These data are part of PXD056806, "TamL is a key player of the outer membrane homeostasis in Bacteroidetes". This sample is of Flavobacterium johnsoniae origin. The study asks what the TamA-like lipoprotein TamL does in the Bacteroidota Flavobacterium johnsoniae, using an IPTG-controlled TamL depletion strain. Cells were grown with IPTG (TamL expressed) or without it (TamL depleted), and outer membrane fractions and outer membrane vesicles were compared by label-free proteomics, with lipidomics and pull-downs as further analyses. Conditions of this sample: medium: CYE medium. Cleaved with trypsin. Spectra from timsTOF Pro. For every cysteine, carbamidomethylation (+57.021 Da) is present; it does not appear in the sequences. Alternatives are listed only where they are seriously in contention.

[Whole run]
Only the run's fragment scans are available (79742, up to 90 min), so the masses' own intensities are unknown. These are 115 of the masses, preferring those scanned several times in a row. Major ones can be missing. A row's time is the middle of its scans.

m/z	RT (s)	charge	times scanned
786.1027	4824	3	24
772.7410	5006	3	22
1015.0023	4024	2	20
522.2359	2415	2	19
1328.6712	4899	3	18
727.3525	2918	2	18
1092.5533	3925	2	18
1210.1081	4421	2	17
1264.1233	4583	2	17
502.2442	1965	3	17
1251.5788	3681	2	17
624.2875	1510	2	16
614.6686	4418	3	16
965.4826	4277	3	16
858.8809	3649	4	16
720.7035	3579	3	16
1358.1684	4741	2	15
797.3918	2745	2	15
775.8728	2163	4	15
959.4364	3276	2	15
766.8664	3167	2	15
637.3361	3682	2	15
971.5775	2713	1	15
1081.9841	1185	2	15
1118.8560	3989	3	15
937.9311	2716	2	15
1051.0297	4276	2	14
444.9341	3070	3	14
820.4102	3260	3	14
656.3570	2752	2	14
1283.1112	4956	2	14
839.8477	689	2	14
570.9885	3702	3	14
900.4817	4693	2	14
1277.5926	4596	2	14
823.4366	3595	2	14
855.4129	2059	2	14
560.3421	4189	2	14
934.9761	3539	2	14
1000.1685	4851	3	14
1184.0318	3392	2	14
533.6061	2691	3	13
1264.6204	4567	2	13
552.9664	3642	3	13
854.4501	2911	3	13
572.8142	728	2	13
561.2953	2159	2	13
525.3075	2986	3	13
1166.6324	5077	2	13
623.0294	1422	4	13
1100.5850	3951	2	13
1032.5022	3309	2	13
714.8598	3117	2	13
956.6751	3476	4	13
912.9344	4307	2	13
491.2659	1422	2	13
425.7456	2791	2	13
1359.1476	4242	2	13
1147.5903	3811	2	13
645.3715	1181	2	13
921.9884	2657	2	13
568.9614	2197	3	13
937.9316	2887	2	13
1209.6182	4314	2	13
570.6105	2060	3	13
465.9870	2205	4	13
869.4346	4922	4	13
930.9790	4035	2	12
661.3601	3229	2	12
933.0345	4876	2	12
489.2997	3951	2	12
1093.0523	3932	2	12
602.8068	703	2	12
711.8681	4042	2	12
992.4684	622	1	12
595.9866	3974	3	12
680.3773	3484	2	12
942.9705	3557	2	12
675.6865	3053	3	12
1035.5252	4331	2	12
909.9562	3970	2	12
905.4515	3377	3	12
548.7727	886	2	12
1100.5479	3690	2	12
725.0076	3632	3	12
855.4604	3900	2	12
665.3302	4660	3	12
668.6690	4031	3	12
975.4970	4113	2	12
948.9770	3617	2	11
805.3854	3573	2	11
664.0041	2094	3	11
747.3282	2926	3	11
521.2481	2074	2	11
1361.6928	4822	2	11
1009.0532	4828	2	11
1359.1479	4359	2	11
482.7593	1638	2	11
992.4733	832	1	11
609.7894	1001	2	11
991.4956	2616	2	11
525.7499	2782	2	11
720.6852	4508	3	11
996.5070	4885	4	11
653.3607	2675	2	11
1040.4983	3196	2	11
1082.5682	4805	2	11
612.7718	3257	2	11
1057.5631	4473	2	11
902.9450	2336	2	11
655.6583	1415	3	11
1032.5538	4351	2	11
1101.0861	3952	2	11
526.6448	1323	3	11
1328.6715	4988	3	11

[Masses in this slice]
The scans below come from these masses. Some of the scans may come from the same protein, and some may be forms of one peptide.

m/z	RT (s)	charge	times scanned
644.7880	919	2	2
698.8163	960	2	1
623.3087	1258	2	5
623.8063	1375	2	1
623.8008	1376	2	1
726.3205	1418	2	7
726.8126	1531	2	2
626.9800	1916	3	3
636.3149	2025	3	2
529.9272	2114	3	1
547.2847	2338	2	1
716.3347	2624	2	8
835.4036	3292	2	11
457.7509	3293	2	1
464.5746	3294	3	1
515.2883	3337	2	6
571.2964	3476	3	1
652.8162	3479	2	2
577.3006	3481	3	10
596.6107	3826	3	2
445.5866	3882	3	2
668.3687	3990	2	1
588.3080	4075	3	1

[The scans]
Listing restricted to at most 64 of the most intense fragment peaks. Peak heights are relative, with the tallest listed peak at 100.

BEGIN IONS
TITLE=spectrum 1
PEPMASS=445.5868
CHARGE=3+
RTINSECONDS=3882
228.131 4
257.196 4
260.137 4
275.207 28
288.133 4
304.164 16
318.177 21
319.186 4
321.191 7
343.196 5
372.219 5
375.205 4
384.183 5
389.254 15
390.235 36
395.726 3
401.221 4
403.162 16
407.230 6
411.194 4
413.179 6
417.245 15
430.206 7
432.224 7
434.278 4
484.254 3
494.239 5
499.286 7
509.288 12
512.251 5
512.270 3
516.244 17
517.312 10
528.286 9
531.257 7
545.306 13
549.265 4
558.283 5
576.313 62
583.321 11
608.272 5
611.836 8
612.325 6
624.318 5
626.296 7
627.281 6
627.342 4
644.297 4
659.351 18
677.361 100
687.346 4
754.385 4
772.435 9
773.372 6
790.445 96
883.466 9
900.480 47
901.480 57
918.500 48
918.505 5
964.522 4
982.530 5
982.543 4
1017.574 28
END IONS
Fragment assignments: 275.21 is y2, 390.24 is y3, 576.31 is y4, 677.36 is y5, 790.45 is y6, 395.73 is y6 2+, 918.51 is y7, 1017.57 is y8, 509.29 is y8 2+, 318.18 is b3, 417.25 is b4, 545.31 is b5, 257.20 is y2-H2O, 659.35 is y5-H2O, 772.44 is y6-H2O, 901.48 is y7-NH3, 528.29 is b5-NH3, 389.25 is a4, 517.31 is a5, 260.14 is int. TW-CO, 288.13 is int. TW, 304.16 is int. GFV, 343.20 is int. QLT, 375.21 is int. FVQ, 403.16 is int. TWD, 430.21 is int. WDK, 432.22 is int. GFVQ, 516.24 is int. LTWD, 531.26 is int. TWDK
Sequence: IGFVQLTWDKK
Probability: 0.99

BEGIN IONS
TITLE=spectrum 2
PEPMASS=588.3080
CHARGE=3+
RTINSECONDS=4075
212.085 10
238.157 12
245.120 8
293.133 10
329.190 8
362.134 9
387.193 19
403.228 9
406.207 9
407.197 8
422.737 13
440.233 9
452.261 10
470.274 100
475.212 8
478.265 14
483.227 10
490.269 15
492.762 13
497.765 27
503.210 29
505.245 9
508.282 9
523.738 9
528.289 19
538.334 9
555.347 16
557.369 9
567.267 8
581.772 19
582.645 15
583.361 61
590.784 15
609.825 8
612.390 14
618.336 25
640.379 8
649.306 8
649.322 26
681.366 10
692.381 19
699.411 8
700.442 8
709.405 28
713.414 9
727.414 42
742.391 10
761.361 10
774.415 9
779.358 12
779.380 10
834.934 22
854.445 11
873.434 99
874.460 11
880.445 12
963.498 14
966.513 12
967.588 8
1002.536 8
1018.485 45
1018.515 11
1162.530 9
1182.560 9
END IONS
Fragment assignments: 649.32 is y5, 873.43 is y7, 590.78 is y10 2+, 470.27 is b4, 583.36 is b5, 640.38 is b6, 727.41 is b7, 387.19 is y3-H2O, 1018.49 is y8-H2O, 1162.53 is y10-H2O, 581.77 is y10-H2O 2+, 452.26 is b4-H2O, 709.41 is b7-H2O, 329.19 is a3, 612.39 is a6, 362.13 is int. SYQ[-17.0265]
Sequence: RAELIGSYQ[-17.0265]LPFEEK
Probability: 0.40

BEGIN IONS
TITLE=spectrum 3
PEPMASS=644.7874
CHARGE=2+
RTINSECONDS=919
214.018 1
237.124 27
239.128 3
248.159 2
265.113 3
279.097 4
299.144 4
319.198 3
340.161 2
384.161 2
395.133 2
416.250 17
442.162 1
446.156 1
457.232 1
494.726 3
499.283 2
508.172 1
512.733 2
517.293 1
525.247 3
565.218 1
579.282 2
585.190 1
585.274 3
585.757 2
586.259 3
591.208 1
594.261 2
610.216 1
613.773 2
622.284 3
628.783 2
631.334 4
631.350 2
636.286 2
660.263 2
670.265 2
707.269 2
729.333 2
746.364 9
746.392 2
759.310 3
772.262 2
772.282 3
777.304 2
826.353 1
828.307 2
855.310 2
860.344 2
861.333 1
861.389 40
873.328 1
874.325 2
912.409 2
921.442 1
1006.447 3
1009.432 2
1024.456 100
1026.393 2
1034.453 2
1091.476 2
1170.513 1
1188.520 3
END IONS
Fragment assignments: 248.16 is y2, 319.20 is y3, 416.25 is y4, 517.29 is y5, 631.33 is y6, 746.36 is y7, 861.39 is y8, 1024.46 is y9, 512.73 is y9 2+, 594.26 is y10 2+, 772.28 is b6, 873.33 is b7, 499.28 is y5-H2O, 729.33 is y7-NH3, 1006.45 is y9-H2O, 1170.51 is y10-NH3, 585.76 is y10-NH3 2+, 855.31 is b7-H2O, 237.12 is a2, 636.29 is precursor-NH3 2+, 279.10 is int. YD, 442.16 is int. YYD, 586.26 is y10-NH3 2+ isotope
Sequence: TYYDDNTPATK
Probability: 0.99

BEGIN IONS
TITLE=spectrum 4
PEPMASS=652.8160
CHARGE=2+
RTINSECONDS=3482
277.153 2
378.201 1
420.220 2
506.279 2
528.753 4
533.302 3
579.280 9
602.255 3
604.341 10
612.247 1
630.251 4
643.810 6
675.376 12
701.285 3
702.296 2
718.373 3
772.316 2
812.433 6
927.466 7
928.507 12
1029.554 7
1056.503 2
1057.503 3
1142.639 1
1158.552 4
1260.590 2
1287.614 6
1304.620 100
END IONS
Fragment assignments: 420.22 is y4, 533.30 is y5, 604.34 is y6, 675.38 is y7, 812.43 is y8, 927.47 is y9, 1056.50 is y10, 528.75 is y10 2+, 579.28 is y11 2+, 630.25 is b5, 701.29 is b6, 772.32 is b7, 612.25 is b5-H2O, 602.26 is a5, 643.81 is precursor-H2O 2+, 1304.62 is precursor, 1057.50 is y10 isotope
Sequence: FTEDHAALTGSR
Probability: 0.99

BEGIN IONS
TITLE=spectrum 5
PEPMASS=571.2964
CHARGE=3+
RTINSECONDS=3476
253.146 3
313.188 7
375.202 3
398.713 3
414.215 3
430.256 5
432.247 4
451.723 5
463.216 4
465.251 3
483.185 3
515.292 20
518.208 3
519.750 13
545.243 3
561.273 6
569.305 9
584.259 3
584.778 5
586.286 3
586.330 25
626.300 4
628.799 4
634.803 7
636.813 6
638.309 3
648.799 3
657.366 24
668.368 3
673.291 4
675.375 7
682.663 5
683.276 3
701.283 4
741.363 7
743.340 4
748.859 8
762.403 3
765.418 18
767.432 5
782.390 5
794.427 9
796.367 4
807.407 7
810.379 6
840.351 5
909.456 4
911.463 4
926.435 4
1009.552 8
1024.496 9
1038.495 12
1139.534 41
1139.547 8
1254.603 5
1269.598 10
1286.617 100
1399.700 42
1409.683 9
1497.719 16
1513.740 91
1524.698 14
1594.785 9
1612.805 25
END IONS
Fragment assignments: 515.29 is y5, 586.33 is y6, 657.37 is y7, 794.43 is y8, 909.46 is y9, 1038.50 is y10, 519.75 is y10 2+, 1139.55 is y11, 1286.62 is y12, 1399.70 is y13, 1513.74 is y14, 1612.81 is y15, 313.19 is b3, 569.31 is y6-NH3, 561.27 is y11-H2O 2+, 1269.60 is y12-NH3, 634.80 is y12-H2O 2+, 748.86 is y14-NH3 2+, 1594.79 is y15-H2O, 375.20 is int. NLF, 483.19 is int. TEDH
Sequence: VVNLFTEDHAALTGS[-18.0106]R
Probability: 0.45
Next best: VVNLFTEDHAALT[-18.0106]GSR (prob. 0.45)
These differ only in where the modification sits.

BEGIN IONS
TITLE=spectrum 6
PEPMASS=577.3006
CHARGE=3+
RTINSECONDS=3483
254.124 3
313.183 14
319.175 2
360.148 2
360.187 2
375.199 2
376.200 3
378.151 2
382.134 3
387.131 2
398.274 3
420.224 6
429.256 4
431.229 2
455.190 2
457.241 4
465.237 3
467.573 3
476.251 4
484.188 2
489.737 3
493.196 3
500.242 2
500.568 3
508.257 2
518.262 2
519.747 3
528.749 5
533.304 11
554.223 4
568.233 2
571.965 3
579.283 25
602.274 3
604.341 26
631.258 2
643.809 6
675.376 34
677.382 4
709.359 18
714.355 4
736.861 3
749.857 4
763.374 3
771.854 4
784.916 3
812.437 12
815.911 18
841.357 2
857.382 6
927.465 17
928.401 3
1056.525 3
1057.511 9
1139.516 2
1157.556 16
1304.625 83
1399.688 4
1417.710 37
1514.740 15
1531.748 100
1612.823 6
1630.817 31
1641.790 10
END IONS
Compared with scan 4, this peptide measures about 425.26 Da heavier. The peaks in common include that scan's y4, y5, y6, y7, y8, y9 and y11 2+.
Fragment assignments: 319.18 is y3, 420.22 is y4, 533.30 is y5, 604.34 is y6, 675.38 is y7, 812.44 is y8, 927.47 is y9, 1157.56 is y11, 579.28 is y11 2+, 1304.63 is y12, 1417.71 is y13, 709.36 is y13 2+, 1531.75 is y14, 1630.82 is y15, 815.91 is y15 2+, 313.18 is b3, 643.81 is y12-H2O 2+, 1399.69 is y13-H2O, 1514.74 is y14-NH3, 1612.82 is y15-H2O, 519.75 is b9-NH3 2+, 382.13 is int. EDH, 476.25 is int. NLFT, 493.20 is int. FTED
Sequence: VVNLFTEDHAALTGSR
Probability: 0.99

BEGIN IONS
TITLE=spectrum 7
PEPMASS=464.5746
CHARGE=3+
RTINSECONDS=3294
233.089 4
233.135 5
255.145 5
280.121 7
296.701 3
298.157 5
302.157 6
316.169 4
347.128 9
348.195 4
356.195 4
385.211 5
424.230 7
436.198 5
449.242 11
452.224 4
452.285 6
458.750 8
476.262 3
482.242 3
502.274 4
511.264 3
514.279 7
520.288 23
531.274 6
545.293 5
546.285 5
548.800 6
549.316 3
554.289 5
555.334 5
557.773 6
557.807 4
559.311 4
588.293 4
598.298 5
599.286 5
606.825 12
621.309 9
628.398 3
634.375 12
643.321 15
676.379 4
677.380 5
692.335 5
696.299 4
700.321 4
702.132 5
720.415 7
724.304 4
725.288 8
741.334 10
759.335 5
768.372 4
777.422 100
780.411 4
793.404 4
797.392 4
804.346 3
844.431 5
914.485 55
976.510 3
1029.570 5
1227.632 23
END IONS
Fragment assignments: 520.29 is y4, 720.42 is y6, 777.42 is y7, 914.49 is y8, 514.28 is y9 2+, 557.81 is y10 2+, 759.34 is b7, 255.15 is y2-NH3, 356.20 is y3-NH3, 502.27 is y4-H2O, 548.80 is y10-H2O 2+, 741.33 is b7-H2O, 449.24 is int. SIFT, 452.22 is int. NSIH
Sequence: YNSIHGSIFTPR
Probability: 0.99

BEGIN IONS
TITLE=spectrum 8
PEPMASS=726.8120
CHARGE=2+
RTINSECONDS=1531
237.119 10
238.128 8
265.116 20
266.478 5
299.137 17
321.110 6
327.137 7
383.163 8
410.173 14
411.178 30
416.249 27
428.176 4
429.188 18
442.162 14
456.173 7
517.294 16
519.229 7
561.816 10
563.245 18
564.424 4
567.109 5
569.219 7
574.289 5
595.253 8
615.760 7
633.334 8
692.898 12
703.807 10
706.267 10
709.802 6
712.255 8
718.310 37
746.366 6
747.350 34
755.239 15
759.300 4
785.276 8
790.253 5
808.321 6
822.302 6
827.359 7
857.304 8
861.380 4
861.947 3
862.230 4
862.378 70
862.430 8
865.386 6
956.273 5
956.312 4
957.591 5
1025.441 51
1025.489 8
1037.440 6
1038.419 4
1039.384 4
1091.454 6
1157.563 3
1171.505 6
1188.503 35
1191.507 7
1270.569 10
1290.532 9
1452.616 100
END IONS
Against scan 3, this peptide measures about 164.05 Da heavier. The peaks in common include that scan's y4 and y5. Shifted by that mass: scan 3's y8 to 1025.44 (y9 here), y9 to 1188.50 (y10 here).
Fragment assignments: 416.25 is y4, 517.29 is y5, 747.35 is y7, 862.38 is y8, 1025.44 is y9, 1188.50 is y10, 265.12 is b2, 428.18 is b3, 706.27 is b5, 410.17 is b3-H2O, 237.12 is a2, 1452.62 is precursor, 442.16 is int. YYD
Sequence: YTYYDDN[+0.9840]TPATK
Probability: 0.98

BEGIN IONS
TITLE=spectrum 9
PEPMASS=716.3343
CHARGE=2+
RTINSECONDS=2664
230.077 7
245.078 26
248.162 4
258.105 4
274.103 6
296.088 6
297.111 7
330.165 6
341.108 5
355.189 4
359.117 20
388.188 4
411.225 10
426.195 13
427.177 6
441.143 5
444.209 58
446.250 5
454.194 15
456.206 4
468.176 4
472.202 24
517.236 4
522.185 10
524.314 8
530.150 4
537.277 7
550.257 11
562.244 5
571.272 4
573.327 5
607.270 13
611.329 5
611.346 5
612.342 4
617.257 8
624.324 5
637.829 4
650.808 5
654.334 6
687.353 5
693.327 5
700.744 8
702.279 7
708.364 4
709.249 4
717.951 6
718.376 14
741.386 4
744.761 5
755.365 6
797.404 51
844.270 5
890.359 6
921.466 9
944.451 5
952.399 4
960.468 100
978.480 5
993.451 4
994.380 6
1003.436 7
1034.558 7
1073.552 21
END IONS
Fragment assignments: 248.16 is y2, 411.23 is y3, 524.31 is y4, 611.35 is y5, 797.40 is y7, 960.47 is y8, 1073.55 is y9, 537.28 is y9 2+, 230.08 is b3, 359.12 is b4, 472.20 is b5, 650.81 is y11-NH3 2+, 341.11 is b4-H2O, 454.19 is b5-H2O, 617.26 is b6-H2O, 890.36 is b9-H2O, 1003.44 is b10-H2O, 444.21 is a5, 245.08 is int. DE, 274.10 is int. GES, 330.17 is int. ESI
Sequence: GGDEIYGESIYTK
Probability: 0.99

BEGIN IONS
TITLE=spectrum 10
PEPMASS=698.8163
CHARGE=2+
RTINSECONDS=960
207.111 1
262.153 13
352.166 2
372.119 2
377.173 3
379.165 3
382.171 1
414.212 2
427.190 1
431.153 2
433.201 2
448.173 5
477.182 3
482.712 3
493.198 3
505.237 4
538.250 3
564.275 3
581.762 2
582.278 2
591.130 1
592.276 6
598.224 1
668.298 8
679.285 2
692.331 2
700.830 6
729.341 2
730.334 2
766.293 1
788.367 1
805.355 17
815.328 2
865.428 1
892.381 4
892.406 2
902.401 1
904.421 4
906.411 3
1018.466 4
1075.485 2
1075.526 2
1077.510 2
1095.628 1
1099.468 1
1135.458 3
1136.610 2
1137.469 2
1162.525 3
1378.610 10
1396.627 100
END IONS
Fragment assignments: 262.15 is y2, 377.17 is y3, 505.24 is y4, 668.30 is y5, 805.36 is y6, 904.42 is y7, 1018.47 is y8, 1075.49 is y9, 538.25 is y9 2+, 1162.53 is y10, 581.76 is y10 2+, 379.17 is b4, 493.20 is b5, 592.28 is b6, 729.34 is b7, 892.41 is b8, 1135.46 is b10, 207.11 is a2, 564.28 is a6, 1396.63 is precursor
Sequence: SFSGNVHYQDSR
Probability: 0.99

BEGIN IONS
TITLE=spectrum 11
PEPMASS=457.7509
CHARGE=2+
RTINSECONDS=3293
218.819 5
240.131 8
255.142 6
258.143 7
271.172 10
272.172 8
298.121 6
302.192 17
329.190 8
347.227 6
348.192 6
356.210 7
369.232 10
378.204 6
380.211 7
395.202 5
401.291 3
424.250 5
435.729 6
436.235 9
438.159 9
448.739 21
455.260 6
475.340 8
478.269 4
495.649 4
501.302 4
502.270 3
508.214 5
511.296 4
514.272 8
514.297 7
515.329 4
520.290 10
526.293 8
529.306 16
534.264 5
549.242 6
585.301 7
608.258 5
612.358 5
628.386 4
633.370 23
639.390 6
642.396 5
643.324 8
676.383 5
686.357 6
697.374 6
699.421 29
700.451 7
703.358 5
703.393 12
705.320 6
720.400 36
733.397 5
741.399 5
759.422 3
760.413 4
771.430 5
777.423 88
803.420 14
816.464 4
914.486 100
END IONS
Against scan 7, this peptide measures about 477.21 Da lighter. Recurring here: that scan's y4, y6 and y7.
Fragment assignments: 272.17 is y2, 520.29 is y4, 633.37 is y5, 720.40 is y6, 777.42 is y7, 395.20 is b4, 643.32 is b6, 255.14 is y2-NH3, 502.27 is y4-H2O, 759.42 is y7-H2O, 380.21 is y7-H2O 2+, 448.74 is precursor-H2O 2+, 914.49 is precursor, 258.14 is int. GSI, 348.19 is int. SIF
Sequence: HGSIFTPR
Probability: 0.90

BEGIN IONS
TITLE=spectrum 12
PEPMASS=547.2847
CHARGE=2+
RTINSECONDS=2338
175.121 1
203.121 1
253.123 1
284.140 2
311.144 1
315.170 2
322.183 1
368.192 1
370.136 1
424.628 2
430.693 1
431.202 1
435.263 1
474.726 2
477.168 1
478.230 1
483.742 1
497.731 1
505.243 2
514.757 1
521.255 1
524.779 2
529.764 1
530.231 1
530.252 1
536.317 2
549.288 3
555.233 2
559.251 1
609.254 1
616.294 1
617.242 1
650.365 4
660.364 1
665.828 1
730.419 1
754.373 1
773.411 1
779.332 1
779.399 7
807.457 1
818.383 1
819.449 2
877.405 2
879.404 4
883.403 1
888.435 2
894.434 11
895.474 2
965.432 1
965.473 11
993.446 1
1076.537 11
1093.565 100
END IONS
Fragment assignments: 175.12 is y1, 322.18 is y2, 435.26 is y3, 536.32 is y4, 650.37 is y5, 779.40 is y6, 894.43 is y7, 965.47 is y8, 315.17 is b3, 877.41 is y7-NH3, 474.73 is y8-NH3 2+, 754.37 is b7-H2O, 1093.57 is precursor
Sequence: KADENTIFR
Probability: 0.99

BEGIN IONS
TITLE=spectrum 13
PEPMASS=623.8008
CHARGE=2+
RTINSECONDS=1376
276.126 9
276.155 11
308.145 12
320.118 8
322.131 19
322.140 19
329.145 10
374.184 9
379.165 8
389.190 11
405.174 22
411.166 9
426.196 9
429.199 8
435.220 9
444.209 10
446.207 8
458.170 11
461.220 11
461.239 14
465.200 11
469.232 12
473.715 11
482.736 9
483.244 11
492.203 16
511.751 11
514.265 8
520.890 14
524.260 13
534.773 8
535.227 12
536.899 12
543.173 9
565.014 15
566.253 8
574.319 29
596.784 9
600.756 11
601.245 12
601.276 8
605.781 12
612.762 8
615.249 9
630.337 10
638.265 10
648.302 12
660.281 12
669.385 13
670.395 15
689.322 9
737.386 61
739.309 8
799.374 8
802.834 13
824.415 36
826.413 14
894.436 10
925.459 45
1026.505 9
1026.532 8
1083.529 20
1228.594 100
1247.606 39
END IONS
Fragment assignments: 276.16 is y2, 461.24 is y4, 574.32 is y5, 737.39 is y6, 824.42 is y7, 925.46 is y8, 1026.51 is y9, 1083.53 is y10, 322.14 is b3, 444.21 is y4-NH3, 405.17 is b4-H2O, 492.20 is b5-H2O, 435.22 is int. SYIA
Sequence: YGTTSYIANQ[+0.9840]K
Probability: 0.95

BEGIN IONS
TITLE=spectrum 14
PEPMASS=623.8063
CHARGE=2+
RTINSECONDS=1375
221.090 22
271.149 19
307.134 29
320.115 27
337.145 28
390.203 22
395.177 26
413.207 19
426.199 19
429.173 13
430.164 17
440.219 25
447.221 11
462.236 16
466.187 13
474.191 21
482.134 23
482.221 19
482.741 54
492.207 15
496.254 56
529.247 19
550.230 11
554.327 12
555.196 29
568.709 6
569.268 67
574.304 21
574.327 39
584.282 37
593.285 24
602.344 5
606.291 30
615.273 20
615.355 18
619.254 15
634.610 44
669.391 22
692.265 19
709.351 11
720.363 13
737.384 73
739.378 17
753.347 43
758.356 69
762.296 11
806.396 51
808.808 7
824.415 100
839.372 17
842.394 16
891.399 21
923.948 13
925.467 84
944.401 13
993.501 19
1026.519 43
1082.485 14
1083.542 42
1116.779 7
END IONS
Same precursor as scan 13 and at about the same time. Shared peaks include that scan's y5, y6, y7, y8, y9 and y10.
Fragment assignments: 390.20 is y3, 574.33 is y5, 737.38 is y6, 824.42 is y7, 925.47 is y8, 1026.52 is y9, 1083.54 is y10, 221.09 is b2, 720.36 is y6-NH3, 806.40 is y7-H2O, 492.21 is b5-H2O, 1082.49 is b10-H2O, 462.24 is int. YIAN
Sequence: YGTTSYIANQ[+0.9840]K
Probability: 0.50
Next best: YGTTSYIAN[+0.9840]QK (prob. 0.40)
These differ only in where the modification sits.

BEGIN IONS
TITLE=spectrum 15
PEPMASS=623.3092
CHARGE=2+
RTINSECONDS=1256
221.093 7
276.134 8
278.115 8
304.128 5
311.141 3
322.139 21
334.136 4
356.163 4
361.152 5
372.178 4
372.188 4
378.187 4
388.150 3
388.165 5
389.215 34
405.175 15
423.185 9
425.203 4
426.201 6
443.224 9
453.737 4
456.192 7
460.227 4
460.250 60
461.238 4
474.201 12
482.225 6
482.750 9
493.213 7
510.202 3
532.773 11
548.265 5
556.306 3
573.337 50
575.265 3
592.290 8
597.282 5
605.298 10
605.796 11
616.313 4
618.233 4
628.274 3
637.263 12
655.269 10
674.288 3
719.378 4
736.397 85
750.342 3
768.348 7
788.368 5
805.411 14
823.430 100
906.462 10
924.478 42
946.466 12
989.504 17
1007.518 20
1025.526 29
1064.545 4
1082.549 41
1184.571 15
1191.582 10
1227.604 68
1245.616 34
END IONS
Relative to scan 13, this peptide measures about 0.98 Da lighter. Shared peaks include that scan's b3. Shifted by that mass: scan 13's y4 to 460.25, y5 to 573.34, y6 to 736.40, y7 to 823.43, y8 to 924.48.
Fragment assignments: 389.22 is y3, 460.25 is y4, 573.34 is y5, 736.40 is y6, 823.43 is y7, 924.48 is y8, 1025.53 is y9, 1082.55 is y10, 221.09 is b2, 322.14 is b3, 423.19 is b4, 372.19 is y3-NH3, 443.22 is y4-NH3, 556.31 is y5-NH3, 719.38 is y6-NH3, 805.41 is y7-H2O, 906.46 is y8-H2O, 453.74 is y8-H2O 2+, 1007.52 is y9-H2O, 1064.55 is y10-H2O, 532.77 is y10-H2O 2+, 304.13 is b3-H2O, 405.18 is b4-H2O, 655.27 is b6-H2O, 768.35 is b7-H2O, 1245.62 is precursor
Sequence: YGTTSYIANQK
Probability: 0.99

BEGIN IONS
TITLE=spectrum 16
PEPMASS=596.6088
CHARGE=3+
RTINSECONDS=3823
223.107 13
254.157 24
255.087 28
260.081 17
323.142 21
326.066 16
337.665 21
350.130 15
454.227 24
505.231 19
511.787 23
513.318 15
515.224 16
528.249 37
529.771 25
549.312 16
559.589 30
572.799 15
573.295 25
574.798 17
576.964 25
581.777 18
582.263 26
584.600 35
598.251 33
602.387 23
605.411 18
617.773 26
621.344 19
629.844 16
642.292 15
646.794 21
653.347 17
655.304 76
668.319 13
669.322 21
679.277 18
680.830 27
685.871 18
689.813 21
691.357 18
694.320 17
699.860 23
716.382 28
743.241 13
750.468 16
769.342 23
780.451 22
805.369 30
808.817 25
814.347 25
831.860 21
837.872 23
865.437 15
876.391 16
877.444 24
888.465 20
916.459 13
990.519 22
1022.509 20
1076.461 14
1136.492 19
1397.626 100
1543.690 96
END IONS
Fragment assignments: 505.23 is y4, 805.37 is y6, 655.30 is y11 2+, 1543.69 is y13, 837.87 is y14 2+, 642.29 is b11 2+, 646.79 is y11-NH3 2+, 689.81 is y12-H2O 2+
Sequence: LMFSFSGNVHYQDSR
Probability: 0.90

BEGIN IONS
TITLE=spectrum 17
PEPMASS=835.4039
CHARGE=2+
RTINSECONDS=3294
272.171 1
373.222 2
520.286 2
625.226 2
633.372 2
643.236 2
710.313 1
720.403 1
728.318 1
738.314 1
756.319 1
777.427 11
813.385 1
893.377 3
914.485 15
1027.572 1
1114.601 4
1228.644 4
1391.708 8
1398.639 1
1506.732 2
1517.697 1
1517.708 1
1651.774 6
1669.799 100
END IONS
Relative to scan 7, this peptide measures about 278.09 Da heavier. Shared peaks include scan 7's y4, y6, y7 and y8.
Fragment assignments: 272.17 is y2, 373.22 is y3, 520.29 is y4, 633.37 is y5, 720.40 is y6, 777.43 is y7, 914.49 is y8, 1027.57 is y9, 1114.60 is y10, 1228.64 is y11, 1391.71 is y12, 1506.73 is y13, 643.24 is b5, 756.32 is b6, 893.38 is b7, 1398.64 is b12, 625.23 is b5-H2O, 738.31 is b6-H2O, 1669.80 is precursor
Sequence: YDYNSIHGSIFTPR
Probability: 0.99

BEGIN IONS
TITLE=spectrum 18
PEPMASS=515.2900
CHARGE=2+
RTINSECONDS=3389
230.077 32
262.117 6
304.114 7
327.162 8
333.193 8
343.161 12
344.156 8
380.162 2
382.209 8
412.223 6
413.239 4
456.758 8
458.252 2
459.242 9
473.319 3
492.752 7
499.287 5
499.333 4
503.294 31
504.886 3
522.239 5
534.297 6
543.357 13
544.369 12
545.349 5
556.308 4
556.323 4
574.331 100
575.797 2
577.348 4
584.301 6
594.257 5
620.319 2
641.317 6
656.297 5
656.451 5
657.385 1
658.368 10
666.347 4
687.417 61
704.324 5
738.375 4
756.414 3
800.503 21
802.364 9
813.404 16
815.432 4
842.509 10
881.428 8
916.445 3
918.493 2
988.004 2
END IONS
Fragment assignments: 333.19 is y3, 503.29 is y5, 574.33 is y6, 687.42 is y7, 800.50 is y8, 230.08 is b2, 343.16 is b3, 584.30 is b6, 556.32 is y6-H2O, 556.31 is a6, 413.24 is int. DLLA
Sequence: NDLLAGIASR
Probability: 0.99

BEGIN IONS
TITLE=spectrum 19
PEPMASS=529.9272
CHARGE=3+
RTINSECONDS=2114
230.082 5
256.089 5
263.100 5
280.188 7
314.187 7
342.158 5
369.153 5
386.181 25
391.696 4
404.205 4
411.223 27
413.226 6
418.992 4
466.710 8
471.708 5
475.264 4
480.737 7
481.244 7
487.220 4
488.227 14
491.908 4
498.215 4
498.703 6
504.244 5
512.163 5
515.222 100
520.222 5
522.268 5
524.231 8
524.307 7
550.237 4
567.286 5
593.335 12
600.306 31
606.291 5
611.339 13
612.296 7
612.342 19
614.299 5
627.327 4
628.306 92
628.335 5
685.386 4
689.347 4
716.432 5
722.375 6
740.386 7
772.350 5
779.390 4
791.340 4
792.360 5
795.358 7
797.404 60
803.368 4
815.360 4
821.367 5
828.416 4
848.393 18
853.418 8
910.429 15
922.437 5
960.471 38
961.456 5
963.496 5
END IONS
Against scan 9, this peptide measures about 156.11 Da heavier. Recurring here: scan 9's y3, y4, y5, y7 and y8. Shifted by that mass: that scan's b3 to 386.18 (b4 here), b4 to 515.22 (b5 here), b5 to 628.31 (b6 here).
Fragment assignments: 411.22 is y3, 524.31 is y4, 611.34 is y5, 740.39 is y6, 797.40 is y7, 960.47 is y8, 480.74 is y8 2+, 386.18 is b4, 515.22 is b5, 628.31 is b6, 848.39 is b8, 593.34 is y5-H2O, 722.38 is y6-H2O, 779.39 is y7-H2O, 369.15 is b4-NH3, 524.23 is b10-NH3 2+, 600.31 is a6
Sequence: RGGDEIYGESIYTK
Probability: 0.99

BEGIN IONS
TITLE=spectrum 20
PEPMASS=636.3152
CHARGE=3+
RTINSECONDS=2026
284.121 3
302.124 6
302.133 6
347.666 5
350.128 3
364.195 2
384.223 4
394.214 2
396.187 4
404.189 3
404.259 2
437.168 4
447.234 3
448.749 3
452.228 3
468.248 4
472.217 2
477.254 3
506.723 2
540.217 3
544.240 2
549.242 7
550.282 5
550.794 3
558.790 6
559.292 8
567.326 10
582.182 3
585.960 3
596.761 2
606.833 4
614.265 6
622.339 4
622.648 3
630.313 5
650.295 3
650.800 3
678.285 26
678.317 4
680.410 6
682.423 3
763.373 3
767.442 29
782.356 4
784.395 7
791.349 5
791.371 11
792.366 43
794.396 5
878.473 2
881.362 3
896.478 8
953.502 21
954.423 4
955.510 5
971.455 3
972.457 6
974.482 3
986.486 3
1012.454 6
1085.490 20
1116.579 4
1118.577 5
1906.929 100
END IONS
Fragment assignments: 404.26 is y3, 567.33 is y4, 680.41 is y5, 767.44 is y6, 384.22 is y6 2+, 896.48 is y7, 448.75 is y7 2+, 953.50 is y8, 477.25 is y8 2+, 1116.58 is y9, 558.79 is y9 2+, 794.40 is y14 2+, 549.24 is b5, 678.29 is b6, 791.37 is b7, 396.19 is b7 2+, 954.42 is b8, 614.27 is b11 2+, 878.47 is y7-H2O, 468.25 is y8-H2O 2+, 550.28 is y9-NH3 2+, 763.37 is a7, 630.31 is precursor-H2O 3+, 1906.93 is precursor, 437.17 is int. YGES
Sequence: YRGGDEIYGESIYTKR
Probability: 0.99

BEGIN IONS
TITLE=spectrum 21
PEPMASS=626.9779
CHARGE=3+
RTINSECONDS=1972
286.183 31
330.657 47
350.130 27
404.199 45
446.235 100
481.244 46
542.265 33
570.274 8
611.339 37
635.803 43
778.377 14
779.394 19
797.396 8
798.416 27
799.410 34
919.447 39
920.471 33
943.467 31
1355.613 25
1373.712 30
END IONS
Against scan 19, this peptide measures about 291.15 Da heavier. Shared peaks include scan 19's y5 and y7. Moved by the same mass: scan 19's b6 to 919.45 (b8 here).
Fragment assignments: 611.34 is y5, 797.40 is y7, 919.45 is b8, 570.27 is b10 2+, 1355.61 is b12, 779.39 is y7-H2O, 330.66 is b6-NH3 2+, 350.13 is int. YGE
Sequence: KYRGGDEIYGESIYTK
Probability: 0.90

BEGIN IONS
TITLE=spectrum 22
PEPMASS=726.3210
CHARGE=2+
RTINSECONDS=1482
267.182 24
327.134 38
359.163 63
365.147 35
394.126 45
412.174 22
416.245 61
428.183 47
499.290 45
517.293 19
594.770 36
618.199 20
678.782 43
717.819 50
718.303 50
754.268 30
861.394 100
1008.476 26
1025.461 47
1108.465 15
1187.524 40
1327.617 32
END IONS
Compared with scan 8, this peptide measures about 0.98 Da lighter. The peaks in common include that scan's b3, y4 and y5. Moved by the same mass: scan 8's y8 to 861.39, y10 to 1187.52.
Fragment assignments: 416.25 is y4, 517.29 is y5, 861.39 is y8, 1187.52 is y10, 428.18 is b3, 499.29 is y5-H2O, 717.82 is precursor-NH3 2+, 327.13 is int. YY, 394.13 is int. YDD
Sequence: YTYYDDNTPATK
Probability: 0.90

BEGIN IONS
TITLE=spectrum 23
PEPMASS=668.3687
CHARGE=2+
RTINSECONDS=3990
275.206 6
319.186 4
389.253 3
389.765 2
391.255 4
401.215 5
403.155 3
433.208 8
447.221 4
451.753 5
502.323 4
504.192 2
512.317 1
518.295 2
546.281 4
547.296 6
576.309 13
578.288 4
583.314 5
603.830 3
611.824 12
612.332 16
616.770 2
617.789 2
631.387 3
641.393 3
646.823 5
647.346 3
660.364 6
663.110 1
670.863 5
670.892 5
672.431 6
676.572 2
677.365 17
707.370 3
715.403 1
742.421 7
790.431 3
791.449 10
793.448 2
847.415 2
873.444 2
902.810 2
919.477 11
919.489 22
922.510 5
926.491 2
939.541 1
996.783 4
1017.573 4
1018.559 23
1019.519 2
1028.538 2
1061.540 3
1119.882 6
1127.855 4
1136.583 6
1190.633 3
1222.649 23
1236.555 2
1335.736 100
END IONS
Compared with scan 1, the neutral mass is about 0.98 Da heavier. The peaks in common include scan 1's y2, y4, y5 and y6. Moved by the same mass: that scan's y7 to 919.49, y8 to 1018.56.
Fragment assignments: 275.21 is y2, 576.31 is y4, 677.37 is y5, 790.43 is y6, 919.49 is y7, 1018.56 is y8, 583.31 is y9 2+, 1222.65 is y10, 611.82 is y10 2+, 1061.54 is b9, 742.42 is b7-H2O, 1335.74 is precursor, 401.22 is int. LTW, 433.21 is int. GFVQ[+0.9840]
Sequence: IGFVQ[+0.9840]LTWDKK
Probability: 0.99

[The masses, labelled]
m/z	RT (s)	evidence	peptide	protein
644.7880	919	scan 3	TYYDDNTPATK	TonB-dependent receptor, plug (A5FLE9)
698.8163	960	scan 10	SFSGNVHYQDSR	TonB-dependent receptor, plug (A5FLE9)
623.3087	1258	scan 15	YGTTSYIANQK	TonB-dependent receptor, plug (A5FLE9)
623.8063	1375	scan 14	YGTTSYIANQ[+0.9840]K (site uncertain)	TonB-dependent receptor, plug (A5FLE9)
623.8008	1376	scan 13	YGTTSYIANQ[+0.9840]K	TonB-dependent receptor, plug (A5FLE9)
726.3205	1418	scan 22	YTYYDDNTPATK	TonB-dependent receptor, plug (A5FLE9)
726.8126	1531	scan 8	YTYYDDN[+0.9840]TPATK	TonB-dependent receptor, plug (A5FLE9)
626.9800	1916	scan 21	KYRGGDEIYGESIYTK	TonB-dependent receptor, plug (A5FLE9)
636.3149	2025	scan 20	YRGGDEIYGESIYTKR	TonB-dependent receptor, plug (A5FLE9)
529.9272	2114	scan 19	RGGDEIYGESIYTK	TonB-dependent receptor, plug (A5FLE9)
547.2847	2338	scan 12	KADENTIFR	TonB-dependent receptor, plug (A5FLE9)
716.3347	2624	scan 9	GGDEIYGESIYTK	TonB-dependent receptor, plug (A5FLE9)
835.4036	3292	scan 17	YDYNSIHGSIFTPR	TonB-dependent receptor, plug (A5FLE9)
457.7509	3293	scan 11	HGSIFTPR	TonB-dependent receptor, plug (A5FLE9)
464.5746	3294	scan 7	YNSIHGSIFTPR	TonB-dependent receptor, plug (A5FLE9)
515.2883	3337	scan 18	NDLLAGIASR	TonB-dependent receptor, plug (A5FLE9)
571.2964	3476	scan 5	VVNLFTEDHAALTGS[-18.0106]R (site uncertain)	TonB-dependent receptor, plug (A5FLE9)
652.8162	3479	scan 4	FTEDHAALTGSR	TonB-dependent receptor, plug (A5FLE9)
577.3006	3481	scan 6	VVNLFTEDHAALTGSR	TonB-dependent receptor, plug (A5FLE9)
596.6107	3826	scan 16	LMFSFSGNVHYQDSR	TonB-dependent receptor, plug (A5FLE9)
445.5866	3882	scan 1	IGFVQLTWDKK	TonB-dependent receptor, plug (A5FLE9)
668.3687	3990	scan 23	IGFVQ[+0.9840]LTWDKK	TonB-dependent receptor, plug (A5FLE9)
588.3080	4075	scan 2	RAELIGSYQ[-17.0265]LPFEEK (only a guess)	TonB-dependent receptor, plug (A5FLE9), if the peptide is right

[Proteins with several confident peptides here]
- Scans 1, 3, 4, 5, 6, 7, 8, 9, 10, 11, 12, 13, 14, 15, 16, 17, 18, 19, 20, 21, 22 and 23: 17 peptides of TonB-dependent receptor, plug (Fjoh_0928, A5FLE9). These scans cover residues 329-345, 360-396, 400-421, 451-464, 470-478 and 487-502 of its 750 residues. Scan 2 may belong here too.